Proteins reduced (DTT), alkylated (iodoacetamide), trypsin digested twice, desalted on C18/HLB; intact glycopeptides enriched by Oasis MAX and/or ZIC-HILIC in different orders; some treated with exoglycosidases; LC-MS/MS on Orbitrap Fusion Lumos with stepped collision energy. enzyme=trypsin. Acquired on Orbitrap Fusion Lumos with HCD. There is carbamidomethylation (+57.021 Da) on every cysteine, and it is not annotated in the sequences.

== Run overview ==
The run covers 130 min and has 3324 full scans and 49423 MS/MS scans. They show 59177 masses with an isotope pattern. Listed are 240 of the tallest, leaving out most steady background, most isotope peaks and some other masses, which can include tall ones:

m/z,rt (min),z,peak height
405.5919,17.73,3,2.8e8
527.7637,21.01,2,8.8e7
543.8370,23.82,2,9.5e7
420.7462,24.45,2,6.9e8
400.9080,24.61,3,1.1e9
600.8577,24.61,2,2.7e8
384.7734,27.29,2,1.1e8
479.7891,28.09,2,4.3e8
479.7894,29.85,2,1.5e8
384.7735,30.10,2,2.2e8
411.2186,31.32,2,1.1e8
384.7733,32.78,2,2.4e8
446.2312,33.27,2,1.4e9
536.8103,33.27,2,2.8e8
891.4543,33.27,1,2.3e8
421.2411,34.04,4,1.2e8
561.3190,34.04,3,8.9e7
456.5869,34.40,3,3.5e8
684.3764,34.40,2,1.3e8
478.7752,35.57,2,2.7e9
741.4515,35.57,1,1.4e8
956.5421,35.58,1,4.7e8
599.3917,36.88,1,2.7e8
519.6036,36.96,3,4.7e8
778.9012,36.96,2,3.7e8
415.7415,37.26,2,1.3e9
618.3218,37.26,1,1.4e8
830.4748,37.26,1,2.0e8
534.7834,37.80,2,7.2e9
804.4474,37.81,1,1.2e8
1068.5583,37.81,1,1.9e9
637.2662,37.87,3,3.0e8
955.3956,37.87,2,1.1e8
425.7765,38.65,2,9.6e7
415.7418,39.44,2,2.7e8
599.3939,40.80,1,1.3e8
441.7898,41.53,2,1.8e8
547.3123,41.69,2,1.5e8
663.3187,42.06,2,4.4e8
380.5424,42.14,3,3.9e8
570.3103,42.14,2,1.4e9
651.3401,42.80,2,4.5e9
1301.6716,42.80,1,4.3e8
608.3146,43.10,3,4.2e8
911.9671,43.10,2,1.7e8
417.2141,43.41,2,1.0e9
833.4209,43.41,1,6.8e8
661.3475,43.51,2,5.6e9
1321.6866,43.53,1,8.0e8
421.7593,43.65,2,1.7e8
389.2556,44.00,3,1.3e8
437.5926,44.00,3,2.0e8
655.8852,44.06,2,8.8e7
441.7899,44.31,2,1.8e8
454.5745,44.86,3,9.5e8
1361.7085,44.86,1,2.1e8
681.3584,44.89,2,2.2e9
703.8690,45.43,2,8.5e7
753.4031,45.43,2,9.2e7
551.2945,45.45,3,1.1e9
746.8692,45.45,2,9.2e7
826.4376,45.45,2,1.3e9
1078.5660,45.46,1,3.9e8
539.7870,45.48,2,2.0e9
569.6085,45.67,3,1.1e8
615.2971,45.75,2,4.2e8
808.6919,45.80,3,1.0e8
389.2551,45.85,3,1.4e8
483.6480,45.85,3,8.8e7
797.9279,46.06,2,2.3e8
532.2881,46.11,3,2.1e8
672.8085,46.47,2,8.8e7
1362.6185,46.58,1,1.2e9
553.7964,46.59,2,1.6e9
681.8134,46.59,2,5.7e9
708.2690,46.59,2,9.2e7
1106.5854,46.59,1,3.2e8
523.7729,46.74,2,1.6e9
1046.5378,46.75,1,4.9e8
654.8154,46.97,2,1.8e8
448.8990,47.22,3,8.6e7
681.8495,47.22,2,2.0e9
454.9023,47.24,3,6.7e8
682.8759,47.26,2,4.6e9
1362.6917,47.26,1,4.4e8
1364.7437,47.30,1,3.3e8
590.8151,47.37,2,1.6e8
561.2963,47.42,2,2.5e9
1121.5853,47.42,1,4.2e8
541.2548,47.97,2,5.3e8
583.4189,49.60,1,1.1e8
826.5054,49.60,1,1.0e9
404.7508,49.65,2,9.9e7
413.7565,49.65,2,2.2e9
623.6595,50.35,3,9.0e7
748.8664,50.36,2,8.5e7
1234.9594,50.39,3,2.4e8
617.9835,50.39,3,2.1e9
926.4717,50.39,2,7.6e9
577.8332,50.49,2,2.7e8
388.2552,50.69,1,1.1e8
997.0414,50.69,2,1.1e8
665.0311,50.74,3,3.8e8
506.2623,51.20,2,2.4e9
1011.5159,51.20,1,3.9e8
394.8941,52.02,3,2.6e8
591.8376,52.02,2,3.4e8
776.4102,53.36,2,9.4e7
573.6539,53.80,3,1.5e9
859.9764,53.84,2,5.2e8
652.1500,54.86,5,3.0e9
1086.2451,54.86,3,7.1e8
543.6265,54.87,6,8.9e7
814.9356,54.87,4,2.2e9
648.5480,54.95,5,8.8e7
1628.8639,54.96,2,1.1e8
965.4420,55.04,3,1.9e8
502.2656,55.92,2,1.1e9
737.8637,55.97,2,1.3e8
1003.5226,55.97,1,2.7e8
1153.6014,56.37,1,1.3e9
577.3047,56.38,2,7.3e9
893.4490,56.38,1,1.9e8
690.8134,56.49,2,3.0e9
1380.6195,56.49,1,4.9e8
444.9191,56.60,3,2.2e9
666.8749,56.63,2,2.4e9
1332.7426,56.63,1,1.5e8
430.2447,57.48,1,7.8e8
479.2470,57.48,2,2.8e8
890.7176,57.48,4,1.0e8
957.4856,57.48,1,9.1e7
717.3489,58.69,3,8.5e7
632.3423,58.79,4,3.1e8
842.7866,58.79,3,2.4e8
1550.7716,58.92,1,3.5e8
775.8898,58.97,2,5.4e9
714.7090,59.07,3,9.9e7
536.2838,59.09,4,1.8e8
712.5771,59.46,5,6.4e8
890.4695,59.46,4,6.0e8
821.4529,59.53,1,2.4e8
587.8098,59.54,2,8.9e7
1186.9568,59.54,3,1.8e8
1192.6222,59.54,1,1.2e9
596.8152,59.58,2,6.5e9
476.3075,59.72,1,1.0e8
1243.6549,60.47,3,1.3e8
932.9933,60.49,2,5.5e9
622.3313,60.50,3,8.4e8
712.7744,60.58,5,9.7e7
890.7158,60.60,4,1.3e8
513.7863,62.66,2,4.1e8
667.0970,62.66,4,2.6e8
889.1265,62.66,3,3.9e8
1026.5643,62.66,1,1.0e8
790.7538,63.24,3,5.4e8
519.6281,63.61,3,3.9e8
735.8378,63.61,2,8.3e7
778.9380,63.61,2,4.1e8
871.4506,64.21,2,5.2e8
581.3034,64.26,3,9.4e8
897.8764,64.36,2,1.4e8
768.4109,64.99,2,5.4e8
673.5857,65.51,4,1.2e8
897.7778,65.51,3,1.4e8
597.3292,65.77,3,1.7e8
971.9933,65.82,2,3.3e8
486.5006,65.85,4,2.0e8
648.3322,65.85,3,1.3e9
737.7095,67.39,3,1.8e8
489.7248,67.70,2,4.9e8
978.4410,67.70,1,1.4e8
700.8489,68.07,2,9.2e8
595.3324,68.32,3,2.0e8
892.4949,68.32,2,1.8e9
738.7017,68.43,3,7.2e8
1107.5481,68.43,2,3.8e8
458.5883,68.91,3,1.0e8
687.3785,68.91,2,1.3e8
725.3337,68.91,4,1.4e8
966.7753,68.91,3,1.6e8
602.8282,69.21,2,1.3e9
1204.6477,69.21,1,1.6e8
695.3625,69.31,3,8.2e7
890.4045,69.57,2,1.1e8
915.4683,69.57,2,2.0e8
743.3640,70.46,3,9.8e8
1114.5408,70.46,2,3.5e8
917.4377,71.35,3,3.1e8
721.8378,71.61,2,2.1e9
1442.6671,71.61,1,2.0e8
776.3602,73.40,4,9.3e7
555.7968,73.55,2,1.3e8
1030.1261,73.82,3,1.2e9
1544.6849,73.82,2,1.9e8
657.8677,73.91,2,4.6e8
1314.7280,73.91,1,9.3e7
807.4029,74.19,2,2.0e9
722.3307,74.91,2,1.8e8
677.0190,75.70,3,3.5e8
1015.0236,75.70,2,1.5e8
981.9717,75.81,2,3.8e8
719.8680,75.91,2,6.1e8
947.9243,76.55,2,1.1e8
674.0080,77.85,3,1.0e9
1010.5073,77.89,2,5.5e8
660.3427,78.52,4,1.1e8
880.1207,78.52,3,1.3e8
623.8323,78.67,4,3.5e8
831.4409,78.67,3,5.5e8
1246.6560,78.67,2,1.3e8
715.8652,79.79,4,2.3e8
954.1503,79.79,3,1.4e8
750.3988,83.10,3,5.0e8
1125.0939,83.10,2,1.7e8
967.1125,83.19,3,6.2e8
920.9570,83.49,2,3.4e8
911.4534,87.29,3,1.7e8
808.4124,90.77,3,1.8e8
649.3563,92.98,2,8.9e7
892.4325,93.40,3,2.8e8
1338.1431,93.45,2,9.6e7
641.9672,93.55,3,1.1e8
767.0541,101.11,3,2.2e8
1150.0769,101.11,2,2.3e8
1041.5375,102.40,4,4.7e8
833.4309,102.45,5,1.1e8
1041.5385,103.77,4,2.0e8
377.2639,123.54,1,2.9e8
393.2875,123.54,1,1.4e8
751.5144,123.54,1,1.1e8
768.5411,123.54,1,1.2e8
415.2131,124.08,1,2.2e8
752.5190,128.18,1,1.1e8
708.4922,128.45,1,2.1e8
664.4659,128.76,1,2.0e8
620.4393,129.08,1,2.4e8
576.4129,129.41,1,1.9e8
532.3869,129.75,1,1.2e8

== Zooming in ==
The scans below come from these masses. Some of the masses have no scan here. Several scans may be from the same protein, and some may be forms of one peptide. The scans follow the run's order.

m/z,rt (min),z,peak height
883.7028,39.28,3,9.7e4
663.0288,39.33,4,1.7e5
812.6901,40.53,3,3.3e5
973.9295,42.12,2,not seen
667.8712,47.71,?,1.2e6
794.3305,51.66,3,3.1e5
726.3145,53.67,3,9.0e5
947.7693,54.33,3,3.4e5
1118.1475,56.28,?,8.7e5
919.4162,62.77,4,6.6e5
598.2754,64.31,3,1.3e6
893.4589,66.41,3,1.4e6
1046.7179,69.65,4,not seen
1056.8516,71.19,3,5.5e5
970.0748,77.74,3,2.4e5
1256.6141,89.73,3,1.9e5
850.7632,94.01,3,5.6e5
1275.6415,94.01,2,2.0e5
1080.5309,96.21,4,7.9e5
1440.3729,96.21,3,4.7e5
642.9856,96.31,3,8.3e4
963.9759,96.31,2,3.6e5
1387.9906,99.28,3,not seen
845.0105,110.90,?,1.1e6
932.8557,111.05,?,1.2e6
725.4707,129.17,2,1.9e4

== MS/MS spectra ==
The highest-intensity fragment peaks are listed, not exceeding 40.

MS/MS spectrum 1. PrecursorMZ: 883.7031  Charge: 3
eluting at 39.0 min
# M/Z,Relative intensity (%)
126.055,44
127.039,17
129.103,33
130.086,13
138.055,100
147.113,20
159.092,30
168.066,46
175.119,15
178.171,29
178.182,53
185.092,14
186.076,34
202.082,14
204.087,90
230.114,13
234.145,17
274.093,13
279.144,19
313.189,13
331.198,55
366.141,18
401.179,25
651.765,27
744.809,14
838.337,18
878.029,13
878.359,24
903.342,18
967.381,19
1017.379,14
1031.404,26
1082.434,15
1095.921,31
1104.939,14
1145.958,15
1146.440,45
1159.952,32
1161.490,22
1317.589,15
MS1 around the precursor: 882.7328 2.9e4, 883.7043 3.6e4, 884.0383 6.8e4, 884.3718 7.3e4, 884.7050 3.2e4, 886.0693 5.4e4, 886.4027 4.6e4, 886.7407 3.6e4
Best match: RREDEDEENEWGEEEEEQPSK
Est. probability: 0.90
Source protein: Spliceosome associated factor 3, U4/U6 recycling protein (Sart3, Q9JLI8)
Assigned peaks: 147.11 -> y1; 234.15 -> y2; 331.20 -> y3; 1161.49 -> y10; 279.14 -> b4^2; 401.18 -> b6^2; 651.77 -> b10^2; 744.81 -> b11^2; 1031.40 -> b16^2; 1095.92 -> b17^2; 1159.95 -> b18^2; 129.10 -> y1-H2O; 130.09 -> y1-NH3; 313.19 -> y3-H2O; 878.03 -> prec-NH3^3; 159.09 -> immonium W; 878.36 -> prec-NH3^3+i

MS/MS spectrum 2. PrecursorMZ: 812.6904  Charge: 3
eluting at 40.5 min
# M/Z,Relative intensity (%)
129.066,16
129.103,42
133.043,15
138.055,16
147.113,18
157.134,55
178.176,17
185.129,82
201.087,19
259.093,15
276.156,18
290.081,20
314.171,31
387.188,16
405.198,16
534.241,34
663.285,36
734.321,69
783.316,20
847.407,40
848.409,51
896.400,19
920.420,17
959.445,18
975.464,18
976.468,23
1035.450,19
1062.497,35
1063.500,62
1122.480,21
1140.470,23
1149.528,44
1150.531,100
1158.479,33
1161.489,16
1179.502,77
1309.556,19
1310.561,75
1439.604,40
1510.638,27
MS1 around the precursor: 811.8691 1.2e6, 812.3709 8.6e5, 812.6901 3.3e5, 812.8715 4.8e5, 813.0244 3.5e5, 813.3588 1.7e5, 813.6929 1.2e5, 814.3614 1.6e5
Best match: ESDDKPEIEDVGSDEEEEEKK
Est. probability: 0.90
Source protein: Heat shock protein HSP 90-alpha (Hsp90aa1, P07901)
Assigned peaks: 147.11 -> y1; 920.42 -> y7; 1035.45 -> y8; 1122.48 -> y9; 1179.50 -> y10; 1158.48 -> b10; 129.10 -> y1-H2O; 387.19 -> y6-H2O^2; 1161.49 -> y10-H2O; 783.32 -> b7-H2O; 896.40 -> b8-H2O; 1140.47 -> b10-H2O

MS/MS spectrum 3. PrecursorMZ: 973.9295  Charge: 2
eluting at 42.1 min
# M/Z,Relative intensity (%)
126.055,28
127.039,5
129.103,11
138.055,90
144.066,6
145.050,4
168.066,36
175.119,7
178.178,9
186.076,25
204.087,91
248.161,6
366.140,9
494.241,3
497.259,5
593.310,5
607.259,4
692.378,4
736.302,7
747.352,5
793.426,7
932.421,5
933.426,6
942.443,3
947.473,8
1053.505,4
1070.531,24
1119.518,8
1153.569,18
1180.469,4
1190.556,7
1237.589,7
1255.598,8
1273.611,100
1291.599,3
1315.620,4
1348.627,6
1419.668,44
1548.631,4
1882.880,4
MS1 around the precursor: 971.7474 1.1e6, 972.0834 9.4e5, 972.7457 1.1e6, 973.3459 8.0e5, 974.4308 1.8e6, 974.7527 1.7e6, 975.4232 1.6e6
Best match: LQHSMAVSASMEEGGCPR
Est. probability: 0.60
Runners-up: HSCGRNRECVAPNTCK selected as M+1 - 0.10
Source protein: Capping protein inhibiting regulator of actin like (Cracdl, E9Q3M9), if the peptide is right
Assigned peaks for the first candidate: 175.12 -> y1; 1180.47 -> y11

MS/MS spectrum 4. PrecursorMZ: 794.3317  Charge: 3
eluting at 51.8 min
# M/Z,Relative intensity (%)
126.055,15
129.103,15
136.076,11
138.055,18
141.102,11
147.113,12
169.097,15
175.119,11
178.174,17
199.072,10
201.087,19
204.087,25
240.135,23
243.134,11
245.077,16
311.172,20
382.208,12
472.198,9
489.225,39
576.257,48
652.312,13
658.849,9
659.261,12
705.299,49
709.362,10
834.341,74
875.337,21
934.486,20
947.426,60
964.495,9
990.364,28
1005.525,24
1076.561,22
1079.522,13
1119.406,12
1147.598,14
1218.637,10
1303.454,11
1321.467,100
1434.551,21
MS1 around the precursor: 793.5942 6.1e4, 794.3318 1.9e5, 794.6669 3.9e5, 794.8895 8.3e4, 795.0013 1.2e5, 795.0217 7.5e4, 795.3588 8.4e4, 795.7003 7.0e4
Best match: EREDESEDESDILEESPCGR
Est. probability: 0.99
Source protein: Nuclear receptor-binding protein 2 (Nrbp2, Q91V36)
Assigned peaks: 175.12 -> y1; 489.23 -> y4; 576.26 -> y5; 705.30 -> y6; 834.34 -> y7; 947.43 -> y8; 659.26 -> b5; 875.34 -> b7; 990.36 -> b8; 1119.41 -> b9; 1321.47 -> b11; 1434.55 -> b12; 472.20 -> y4-NH3; 1303.45 -> b11-H2O; 243.13 -> int(LE); 245.08 -> int(ED)

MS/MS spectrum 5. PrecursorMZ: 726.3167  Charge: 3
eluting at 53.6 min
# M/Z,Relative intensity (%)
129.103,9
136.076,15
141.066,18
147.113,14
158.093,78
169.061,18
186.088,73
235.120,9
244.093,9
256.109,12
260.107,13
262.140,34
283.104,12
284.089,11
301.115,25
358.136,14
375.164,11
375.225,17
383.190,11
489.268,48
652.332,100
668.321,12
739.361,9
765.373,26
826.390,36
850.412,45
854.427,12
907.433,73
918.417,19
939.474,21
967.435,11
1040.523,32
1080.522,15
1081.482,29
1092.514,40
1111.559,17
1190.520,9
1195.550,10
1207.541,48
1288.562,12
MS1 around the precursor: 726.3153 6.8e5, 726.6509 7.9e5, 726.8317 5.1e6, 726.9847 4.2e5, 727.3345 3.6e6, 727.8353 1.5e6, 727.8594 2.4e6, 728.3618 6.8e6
Best match: ENVPHEPDYEDSPCLYGR
Est. probability: 0.60
Source protein: Phosphatase and actin regulator 1 (Phactr1, Q2M3X8), if the peptide is right
Assigned peaks: 668.32 -> y5; 765.37 -> y6; 383.19 -> y6^2; 967.44 -> y8; 244.09 -> b2; 158.09 -> y1-NH3; 136.08 -> immonium Y

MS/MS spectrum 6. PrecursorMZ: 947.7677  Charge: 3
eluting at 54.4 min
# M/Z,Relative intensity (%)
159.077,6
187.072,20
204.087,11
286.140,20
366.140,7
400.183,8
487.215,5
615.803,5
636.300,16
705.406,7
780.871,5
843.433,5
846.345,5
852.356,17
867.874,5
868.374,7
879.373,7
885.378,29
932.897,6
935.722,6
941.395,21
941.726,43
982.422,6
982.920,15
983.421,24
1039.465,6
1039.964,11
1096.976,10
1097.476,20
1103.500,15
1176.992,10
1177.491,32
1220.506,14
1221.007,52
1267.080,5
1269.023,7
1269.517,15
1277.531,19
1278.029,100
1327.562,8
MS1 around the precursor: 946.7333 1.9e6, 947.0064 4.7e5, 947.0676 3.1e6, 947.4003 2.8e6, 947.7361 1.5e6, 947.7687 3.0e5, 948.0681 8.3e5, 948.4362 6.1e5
Best match: NPHVQQAAQNAAMGAAQGAM[+15.9949]NQPQTQY
Est. probability: 0.50
Runners-up: NPHVQQAAQNAAM[+15.9949]GAAQGAMNQPQTQY - 0.05
Source protein: Secretory carrier-associated membrane protein 5 (Scamp5, Q9JKD3), if the peptide is right
Assigned peaks for the first candidate: 636.30 -> y5; 615.80 -> b12^2; 780.87 -> b16^2; 1039.47 -> b21^2; 1103.50 -> b22^2; 1039.96 -> b21^2+i

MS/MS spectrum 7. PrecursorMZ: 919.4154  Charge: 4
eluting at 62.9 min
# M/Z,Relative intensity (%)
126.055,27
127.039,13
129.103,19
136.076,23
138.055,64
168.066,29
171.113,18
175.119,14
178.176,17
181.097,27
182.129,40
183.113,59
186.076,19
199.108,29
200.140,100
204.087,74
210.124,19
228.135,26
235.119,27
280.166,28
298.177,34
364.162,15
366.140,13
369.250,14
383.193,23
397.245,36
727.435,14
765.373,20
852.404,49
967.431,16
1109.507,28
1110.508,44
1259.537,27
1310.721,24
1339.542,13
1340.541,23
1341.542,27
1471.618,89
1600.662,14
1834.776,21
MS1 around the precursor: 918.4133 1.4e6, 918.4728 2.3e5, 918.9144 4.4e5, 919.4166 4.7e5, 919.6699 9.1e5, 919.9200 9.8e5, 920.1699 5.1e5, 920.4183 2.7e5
Best match: QVPTVVIECDDNKENVPHEPDYEDSPCLYGR
Est. probability: 0.90
Source protein: Phosphatase and actin regulator 1 (Phactr1, Q2M3X8)
Assigned peaks: 175.12 -> y1; 765.37 -> y6; 383.19 -> y6^2; 852.40 -> y7; 967.43 -> y8; 1259.54 -> y10; 1471.62 -> y12; 1600.66 -> y13; 1834.78 -> y15; 228.14 -> b2; 210.12 -> b2-H2O; 200.14 -> a2; 280.17 -> int(VPT-H2O); 298.18 -> int(VPT); 364.16 -> int(PHE); 397.25 -> int(VPTV); 136.08 -> immonium Y

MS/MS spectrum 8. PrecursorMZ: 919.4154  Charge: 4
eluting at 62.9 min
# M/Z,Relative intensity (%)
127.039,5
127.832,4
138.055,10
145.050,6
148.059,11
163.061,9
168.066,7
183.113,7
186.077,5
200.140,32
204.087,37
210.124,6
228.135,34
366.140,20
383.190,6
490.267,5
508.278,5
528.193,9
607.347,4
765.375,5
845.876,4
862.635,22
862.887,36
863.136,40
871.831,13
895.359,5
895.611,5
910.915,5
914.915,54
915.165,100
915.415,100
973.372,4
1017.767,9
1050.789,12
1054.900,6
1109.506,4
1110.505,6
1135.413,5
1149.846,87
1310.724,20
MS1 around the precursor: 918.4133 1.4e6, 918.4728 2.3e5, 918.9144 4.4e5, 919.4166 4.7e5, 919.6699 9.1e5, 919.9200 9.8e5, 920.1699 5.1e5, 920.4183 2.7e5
The same precursor as scan 7 and at about the same time. The peaks in common include that scan's b2, y6 and y6^2.
Best match: QVPTVVIECDDNKENVPHEPDYEDSPCLYGR
Est. probability: 0.60
Source protein: Phosphatase and actin regulator 1 (Phactr1, Q2M3X8), if the peptide is right
Assigned peaks: 765.38 -> y6; 383.19 -> y6^2; 1017.77 -> y25^3; 1050.79 -> y26^3; 1149.85 -> y29^3; 862.64 -> y29^4; 228.14 -> b2; 210.12 -> b2-H2O; 607.35 -> b6-NH3; 200.14 -> a2; 914.92 -> prec-H2O^4; 915.17 -> prec-NH3^4; 862.89 -> y29^4+i; 863.14 -> y29^4+2i; 915.42 -> prec-NH3^4+i

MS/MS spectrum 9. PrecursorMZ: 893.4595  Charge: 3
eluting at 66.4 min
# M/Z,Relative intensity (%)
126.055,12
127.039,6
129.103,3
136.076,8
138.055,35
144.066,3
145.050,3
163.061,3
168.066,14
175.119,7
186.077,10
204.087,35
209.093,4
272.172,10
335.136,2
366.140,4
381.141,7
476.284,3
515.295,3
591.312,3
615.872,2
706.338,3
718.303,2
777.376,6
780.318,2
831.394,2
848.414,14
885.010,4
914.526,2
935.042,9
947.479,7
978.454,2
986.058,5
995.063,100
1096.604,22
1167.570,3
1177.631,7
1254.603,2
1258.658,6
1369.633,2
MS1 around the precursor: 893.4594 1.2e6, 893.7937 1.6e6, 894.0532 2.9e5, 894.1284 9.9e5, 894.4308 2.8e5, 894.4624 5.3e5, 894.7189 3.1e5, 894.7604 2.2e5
Best match: unassigned

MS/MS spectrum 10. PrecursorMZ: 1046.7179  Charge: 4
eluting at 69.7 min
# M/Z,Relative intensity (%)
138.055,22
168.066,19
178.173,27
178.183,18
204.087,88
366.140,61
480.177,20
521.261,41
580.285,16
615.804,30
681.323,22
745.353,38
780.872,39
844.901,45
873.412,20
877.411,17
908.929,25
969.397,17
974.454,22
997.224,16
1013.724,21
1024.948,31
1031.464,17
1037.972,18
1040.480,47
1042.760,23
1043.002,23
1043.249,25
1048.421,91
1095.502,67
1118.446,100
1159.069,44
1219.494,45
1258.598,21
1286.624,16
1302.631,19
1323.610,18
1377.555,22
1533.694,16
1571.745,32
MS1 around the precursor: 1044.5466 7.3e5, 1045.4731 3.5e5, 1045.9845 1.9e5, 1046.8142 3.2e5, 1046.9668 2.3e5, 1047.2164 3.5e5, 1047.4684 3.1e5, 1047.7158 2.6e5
Best match: NPHVQQAAQNAAMGAAQGAMNQPQTQYSATPNYTYSNEM
Est. probability: 0.90
Source protein: Secretory carrier-associated membrane protein 5 (Scamp5, Q9JKD3)
Assigned peaks: 480.18 -> y4; 1118.45 -> y9; 1219.49 -> y10; 1377.56 -> y12; 580.29 -> b11^2; 615.80 -> b12^2; 681.32 -> b13^2; 745.35 -> b15^2; 780.87 -> b16^2; 844.90 -> b17^2; 873.41 -> b18^2; 908.93 -> b19^2; 974.45 -> b20^2; 1031.46 -> b21^2; 1095.50 -> b22^2; 1533.69 -> b30^2

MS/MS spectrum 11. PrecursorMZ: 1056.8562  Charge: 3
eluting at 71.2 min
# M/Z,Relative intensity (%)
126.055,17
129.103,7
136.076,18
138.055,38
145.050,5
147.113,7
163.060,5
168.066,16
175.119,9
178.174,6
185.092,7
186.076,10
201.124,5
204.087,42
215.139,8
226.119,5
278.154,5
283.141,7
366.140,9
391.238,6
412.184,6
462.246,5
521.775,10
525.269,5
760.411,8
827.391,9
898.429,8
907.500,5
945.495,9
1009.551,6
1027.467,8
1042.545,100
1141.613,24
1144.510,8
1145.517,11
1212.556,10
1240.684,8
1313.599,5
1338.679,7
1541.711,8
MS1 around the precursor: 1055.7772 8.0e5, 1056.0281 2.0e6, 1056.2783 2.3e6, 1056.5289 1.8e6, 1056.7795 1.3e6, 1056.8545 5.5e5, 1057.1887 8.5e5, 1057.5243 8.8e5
Best match: IESSSSHVAEGQTLDLNCVVPGQAQVTWR
Est. probability: 0.90
Source protein: Basement membrane-specific heparan sulfate proteoglycan core protein (Hspg2, E9PZ16)
Assigned peaks: 175.12 -> y1; 462.25 -> y3; 760.41 -> y6; 945.50 -> y8; 1042.55 -> y9; 521.78 -> y9^2; 1141.61 -> y10; 1240.68 -> y11; 827.39 -> b8; 898.43 -> b9; 1027.47 -> b10; 1212.56 -> b12; 1313.60 -> b13; 1541.71 -> b15; 215.14 -> a2; 201.12 -> int(VT); 283.14 -> int(PGQ)

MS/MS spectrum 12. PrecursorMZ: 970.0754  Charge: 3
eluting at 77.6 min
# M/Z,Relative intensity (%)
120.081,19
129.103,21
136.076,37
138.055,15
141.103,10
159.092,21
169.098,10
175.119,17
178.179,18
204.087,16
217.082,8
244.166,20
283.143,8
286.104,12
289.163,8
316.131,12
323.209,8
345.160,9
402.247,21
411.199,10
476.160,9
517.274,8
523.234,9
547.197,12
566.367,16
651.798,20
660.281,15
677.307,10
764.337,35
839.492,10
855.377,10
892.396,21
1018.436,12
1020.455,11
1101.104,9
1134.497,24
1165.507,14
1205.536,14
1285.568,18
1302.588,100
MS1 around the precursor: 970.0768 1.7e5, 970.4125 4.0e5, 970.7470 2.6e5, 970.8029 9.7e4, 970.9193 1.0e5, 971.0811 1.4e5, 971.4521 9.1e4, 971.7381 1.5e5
Best match: WECAIFDSYSESMPANQQSCDLNR
Est. probability: 0.99
Source protein: RalBP1-associated Eps domain-containing protein 2 (Reps2, Q80XA6)
Assigned peaks: 175.12 -> y1; 289.16 -> y2; 402.25 -> y3; 517.27 -> y4; 677.31 -> y5; 764.34 -> y6; 892.40 -> y7; 1020.46 -> y8; 1134.50 -> y9; 1205.54 -> y10; 1302.59 -> y11; 651.80 -> y11^2; 316.13 -> b2; 476.16 -> b3; 547.20 -> b4; 660.28 -> b5; 1285.57 -> y11-NH3; 141.10 -> int(PA-CO); 169.10 -> int(PA); 217.08 -> int(SE); 283.14 -> int(PAN); 345.16 -> int(CAI); 411.20 -> int(PANQ); 120.08 -> immonium F; 136.08 -> immonium Y; 159.09 -> immonium W

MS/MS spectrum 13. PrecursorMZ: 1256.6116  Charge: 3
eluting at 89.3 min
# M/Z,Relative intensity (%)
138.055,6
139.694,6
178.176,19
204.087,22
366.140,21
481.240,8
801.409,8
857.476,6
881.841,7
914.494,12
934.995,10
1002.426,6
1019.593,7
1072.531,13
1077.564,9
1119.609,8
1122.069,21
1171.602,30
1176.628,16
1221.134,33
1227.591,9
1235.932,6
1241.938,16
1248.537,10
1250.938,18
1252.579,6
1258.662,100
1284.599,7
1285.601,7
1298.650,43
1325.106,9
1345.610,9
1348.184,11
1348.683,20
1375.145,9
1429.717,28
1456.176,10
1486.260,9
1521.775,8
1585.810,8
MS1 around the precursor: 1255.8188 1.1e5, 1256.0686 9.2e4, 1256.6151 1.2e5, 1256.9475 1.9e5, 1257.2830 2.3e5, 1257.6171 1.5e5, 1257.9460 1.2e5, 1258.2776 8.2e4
Best match: not identified

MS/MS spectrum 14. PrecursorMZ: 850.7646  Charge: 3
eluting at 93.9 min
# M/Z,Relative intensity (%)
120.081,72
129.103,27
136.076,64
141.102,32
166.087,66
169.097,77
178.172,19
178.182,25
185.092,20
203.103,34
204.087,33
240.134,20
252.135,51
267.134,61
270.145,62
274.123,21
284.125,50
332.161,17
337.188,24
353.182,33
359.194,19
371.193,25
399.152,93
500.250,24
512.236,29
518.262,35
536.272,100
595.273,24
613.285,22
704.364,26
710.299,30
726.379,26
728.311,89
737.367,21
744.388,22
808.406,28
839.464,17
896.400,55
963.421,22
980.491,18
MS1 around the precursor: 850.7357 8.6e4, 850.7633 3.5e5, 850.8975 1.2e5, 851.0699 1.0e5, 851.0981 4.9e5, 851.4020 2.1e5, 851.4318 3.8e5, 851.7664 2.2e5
Best match: GSITSVQAIYVPADDLTDPAPATTF
Est. probability: 0.90
Source protein: ATP synthase F(1) complex catalytic subunit beta, mitochondrial (Atp5f1b, P56480)
Assigned peaks: 166.09 -> y1; 267.13 -> y2; 536.27 -> y5; 704.36 -> y7; 359.19 -> b4; 744.39 -> b8; 518.26 -> y5-H2O; 240.13 -> b3-H2O; 726.38 -> b8-H2O; 839.46 -> b9-H2O; 252.14 -> int(PAT-H2O); 270.15 -> int(PAT); 284.13 -> int(PAD); 337.19 -> int(PAPA); 371.19 -> int(PATT); 399.15 -> int(PADD); 512.24 -> int(PADDL); 613.29 -> int(PADDLT); 120.08 -> immonium F; 136.08 -> immonium Y

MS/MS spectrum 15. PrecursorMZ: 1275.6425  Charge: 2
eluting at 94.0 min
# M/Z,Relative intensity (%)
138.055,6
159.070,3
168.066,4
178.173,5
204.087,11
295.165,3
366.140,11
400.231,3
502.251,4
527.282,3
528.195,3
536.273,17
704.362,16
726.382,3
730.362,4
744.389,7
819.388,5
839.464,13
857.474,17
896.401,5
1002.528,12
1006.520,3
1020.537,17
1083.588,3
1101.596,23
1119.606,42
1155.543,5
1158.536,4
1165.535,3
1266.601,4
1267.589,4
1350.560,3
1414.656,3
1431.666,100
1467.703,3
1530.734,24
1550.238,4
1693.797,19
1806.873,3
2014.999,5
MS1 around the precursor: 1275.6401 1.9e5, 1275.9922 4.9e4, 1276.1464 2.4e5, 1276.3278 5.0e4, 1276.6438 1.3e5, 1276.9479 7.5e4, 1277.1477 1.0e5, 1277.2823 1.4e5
Same neutral mass as scan 14, in a different charge state and at about the same time. The peaks in common include scan 14's b8, y5 and y7.
Best match: GSITSVQAIYVPADDLTDPAPATTF
Est. probability: 0.90
Source protein: ATP synthase F(1) complex catalytic subunit beta, mitochondrial (Atp5f1b, P56480)
Assigned peaks: 536.27 -> y5; 704.36 -> y7; 819.39 -> y8; 1431.67 -> y14; 1530.73 -> y15; 1693.80 -> y16; 1806.87 -> y17; 744.39 -> b8; 857.47 -> b9; 1020.54 -> b10; 1119.61 -> b11; 2015.00 -> b20; 527.28 -> b6-H2O; 726.38 -> b8-H2O; 839.46 -> b9-H2O; 1002.53 -> b10-H2O; 1101.60 -> b11-H2O

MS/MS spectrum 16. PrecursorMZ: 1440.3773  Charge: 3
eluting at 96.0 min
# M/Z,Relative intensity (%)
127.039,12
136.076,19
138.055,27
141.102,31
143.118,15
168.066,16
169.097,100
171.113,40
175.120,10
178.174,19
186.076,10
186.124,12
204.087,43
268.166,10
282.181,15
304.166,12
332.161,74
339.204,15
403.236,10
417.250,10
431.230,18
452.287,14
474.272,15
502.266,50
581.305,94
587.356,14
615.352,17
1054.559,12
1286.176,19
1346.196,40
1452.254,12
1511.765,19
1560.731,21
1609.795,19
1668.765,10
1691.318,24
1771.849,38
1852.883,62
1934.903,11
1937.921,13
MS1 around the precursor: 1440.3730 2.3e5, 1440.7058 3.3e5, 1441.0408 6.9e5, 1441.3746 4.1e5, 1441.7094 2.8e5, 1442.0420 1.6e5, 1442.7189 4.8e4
Best match: unidentified

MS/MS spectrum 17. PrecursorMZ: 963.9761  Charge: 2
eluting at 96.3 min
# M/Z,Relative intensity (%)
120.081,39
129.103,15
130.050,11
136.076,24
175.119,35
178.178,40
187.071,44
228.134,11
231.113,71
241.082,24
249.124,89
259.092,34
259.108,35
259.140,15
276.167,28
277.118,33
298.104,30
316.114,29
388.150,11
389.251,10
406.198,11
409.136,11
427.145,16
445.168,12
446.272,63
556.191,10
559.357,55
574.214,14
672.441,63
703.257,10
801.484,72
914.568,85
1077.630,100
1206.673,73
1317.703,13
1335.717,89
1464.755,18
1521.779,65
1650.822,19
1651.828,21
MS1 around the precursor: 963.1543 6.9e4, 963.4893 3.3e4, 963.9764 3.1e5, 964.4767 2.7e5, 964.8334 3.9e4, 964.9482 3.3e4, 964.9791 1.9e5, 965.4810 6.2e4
Best match: EFEGEEEYLEILGITR
Est. probability: 0.99
Source protein: Limbic system-associated membrane protein (LSAMP, Q13449, Homo sapiens) (or a close relative)
Assigned peaks: 175.12 -> y1; 276.17 -> y2; 389.25 -> y3; 446.27 -> y4; 559.36 -> y5; 672.44 -> y6; 801.48 -> y7; 914.57 -> y8; 1077.63 -> y9; 1206.67 -> y10; 1335.72 -> y11; 1464.76 -> y12; 1521.78 -> y13; 1650.82 -> y14; 277.12 -> b2; 259.14 -> y2-NH3; 1317.70 -> y11-H2O; 259.11 -> b2-H2O; 388.15 -> b3-H2O; 445.17 -> b4-H2O; 574.21 -> b5-H2O; 703.26 -> b6-H2O; 249.12 -> a2; 187.07 -> int(EG); 241.08 -> int(EE-H2O); 259.09 -> int(EE); 298.10 -> int(EGE-H2O); 316.11 -> int(EGE); 406.20 -> int(EYL); 120.08 -> immonium F; 136.08 -> immonium Y; 1651.83 -> y14+i

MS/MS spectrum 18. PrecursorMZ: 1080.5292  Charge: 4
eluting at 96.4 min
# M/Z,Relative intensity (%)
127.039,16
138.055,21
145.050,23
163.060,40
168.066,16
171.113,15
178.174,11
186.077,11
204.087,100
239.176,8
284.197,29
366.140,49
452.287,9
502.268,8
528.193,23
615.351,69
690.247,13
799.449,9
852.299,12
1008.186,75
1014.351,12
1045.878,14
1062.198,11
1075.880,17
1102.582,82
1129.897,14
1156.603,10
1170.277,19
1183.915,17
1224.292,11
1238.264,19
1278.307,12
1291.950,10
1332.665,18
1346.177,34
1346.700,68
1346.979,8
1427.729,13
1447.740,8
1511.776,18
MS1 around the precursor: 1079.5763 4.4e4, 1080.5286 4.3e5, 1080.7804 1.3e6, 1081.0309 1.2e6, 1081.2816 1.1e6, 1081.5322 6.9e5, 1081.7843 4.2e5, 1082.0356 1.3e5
Best match: unknown

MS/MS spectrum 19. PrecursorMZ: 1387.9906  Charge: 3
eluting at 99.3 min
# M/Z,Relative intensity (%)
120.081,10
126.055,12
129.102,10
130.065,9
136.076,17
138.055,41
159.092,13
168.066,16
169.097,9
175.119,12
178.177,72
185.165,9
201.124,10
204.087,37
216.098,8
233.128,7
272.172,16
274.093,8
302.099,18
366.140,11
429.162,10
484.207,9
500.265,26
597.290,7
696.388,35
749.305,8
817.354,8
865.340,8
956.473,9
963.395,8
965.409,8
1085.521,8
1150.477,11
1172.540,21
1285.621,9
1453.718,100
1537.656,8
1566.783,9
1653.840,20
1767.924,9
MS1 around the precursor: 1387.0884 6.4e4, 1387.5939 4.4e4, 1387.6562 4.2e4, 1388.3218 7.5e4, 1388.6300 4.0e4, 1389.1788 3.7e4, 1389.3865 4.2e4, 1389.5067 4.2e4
Best match: DGELSISN[+0.9840]EDDSLENGQSLSSSQLSLPALSEMEPVPMPR selected as M+2
Est. probability: 0.35
Runners-up: DGELSISNEDDSLENGQSLSSSQLSLPALSEMEPVPMPR selected as M+3 - 0.30; DGELSISNEDDSLEN[+0.9840]GQSLSSSQLSLPALSEMEPVPMPR selected as M+2 - 0.20
Source protein: Phosphatase and actin regulator 1 (Phactr1, Q2M3X8)
Assigned peaks for the first candidate: 175.12 -> y1; 272.17 -> y2; 500.27 -> y4; 696.39 -> y6; 956.47 -> y8; 1085.52 -> y9; 1172.54 -> y10; 1285.62 -> y11; 1453.72 -> y13; 1566.78 -> y14; 1653.84 -> y15; 302.10 -> b3; 817.35 -> b8; 484.21 -> b5-H2O; 597.29 -> b6-H2O; 169.10 -> int(PA); 201.12 -> int(LS); 216.10 -> int(QS)

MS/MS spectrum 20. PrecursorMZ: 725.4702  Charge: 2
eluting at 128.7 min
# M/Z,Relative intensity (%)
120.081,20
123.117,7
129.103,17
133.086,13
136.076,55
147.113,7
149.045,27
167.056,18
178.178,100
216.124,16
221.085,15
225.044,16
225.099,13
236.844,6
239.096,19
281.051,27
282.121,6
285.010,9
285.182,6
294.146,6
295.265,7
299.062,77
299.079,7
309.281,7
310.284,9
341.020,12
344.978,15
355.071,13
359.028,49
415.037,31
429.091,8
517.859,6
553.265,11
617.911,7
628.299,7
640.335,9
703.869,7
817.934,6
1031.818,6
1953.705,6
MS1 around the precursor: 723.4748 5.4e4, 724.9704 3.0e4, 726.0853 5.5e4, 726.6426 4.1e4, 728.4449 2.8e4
Best match: no peptide assigned

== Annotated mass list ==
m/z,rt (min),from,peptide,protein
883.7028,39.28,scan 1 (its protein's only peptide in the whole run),RREDEDEENEWGEEEEEQPSK,Sart3 (rests on one peptide)
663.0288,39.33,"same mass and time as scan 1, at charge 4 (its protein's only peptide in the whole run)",RREDEDEENEWGEEEEEQPSK,Sart3 (rests on one peptide)
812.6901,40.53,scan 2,ESDDKPEIEDVGSDEEEEEKK,Hsp90aa1
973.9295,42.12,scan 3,LQHSMAVSASMEEGGCPR (uncertain),"Cracdl, if the peptide is right"
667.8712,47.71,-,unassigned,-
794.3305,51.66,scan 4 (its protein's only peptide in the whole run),EREDESEDESDILEESPCGR,Nrbp2 (rests on one peptide)
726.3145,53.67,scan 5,ENVPHEPDYEDSPCLYGR (uncertain),"Phactr1, if the peptide is right"
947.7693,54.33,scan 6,NPHVQQAAQNAAMGAAQGAM[+15.9949]NQPQTQY (uncertain),"Scamp5, if the peptide is right"
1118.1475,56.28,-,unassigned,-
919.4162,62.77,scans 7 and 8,QVPTVVIECDDNKENVPHEPDYEDSPCLYGR,Phactr1
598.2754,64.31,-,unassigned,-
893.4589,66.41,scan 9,unassigned,-
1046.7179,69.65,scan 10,NPHVQQAAQNAAMGAAQGAMNQPQTQYSATPNYTYSNEM,Scamp5
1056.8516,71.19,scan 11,IESSSSHVAEGQTLDLNCVVPGQAQVTWR,Hspg2
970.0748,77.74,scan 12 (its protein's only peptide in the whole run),WECAIFDSYSESMPANQQSCDLNR,Reps2 (rests on one peptide)
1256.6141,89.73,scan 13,unassigned,-
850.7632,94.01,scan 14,GSITSVQAIYVPADDLTDPAPATTF,Atp5f1b
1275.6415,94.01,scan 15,GSITSVQAIYVPADDLTDPAPATTF,Atp5f1b
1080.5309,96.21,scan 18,unassigned,-
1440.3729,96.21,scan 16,unassigned,-
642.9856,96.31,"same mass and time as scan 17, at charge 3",EFEGEEEYLEILGITR,LSAMP (or a close relative)
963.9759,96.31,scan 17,EFEGEEEYLEILGITR,LSAMP (or a close relative)
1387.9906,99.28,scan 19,DGELSISN[+0.9840]EDDSLENGQSLSSSQLSLPALSEMEPVPMPR selected as M+2 (uncertain),Phactr1
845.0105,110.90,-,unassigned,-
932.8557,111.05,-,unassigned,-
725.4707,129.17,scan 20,unassigned,-

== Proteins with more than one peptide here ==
- Scans 7 and 19: 2 peptides of Phosphatase and actin regulator 1 (Phactr1, Q2M3X8). These scans cover residues 166-204 and 364-394 of its 580 residues. Scans 5 and 8 may belong here too.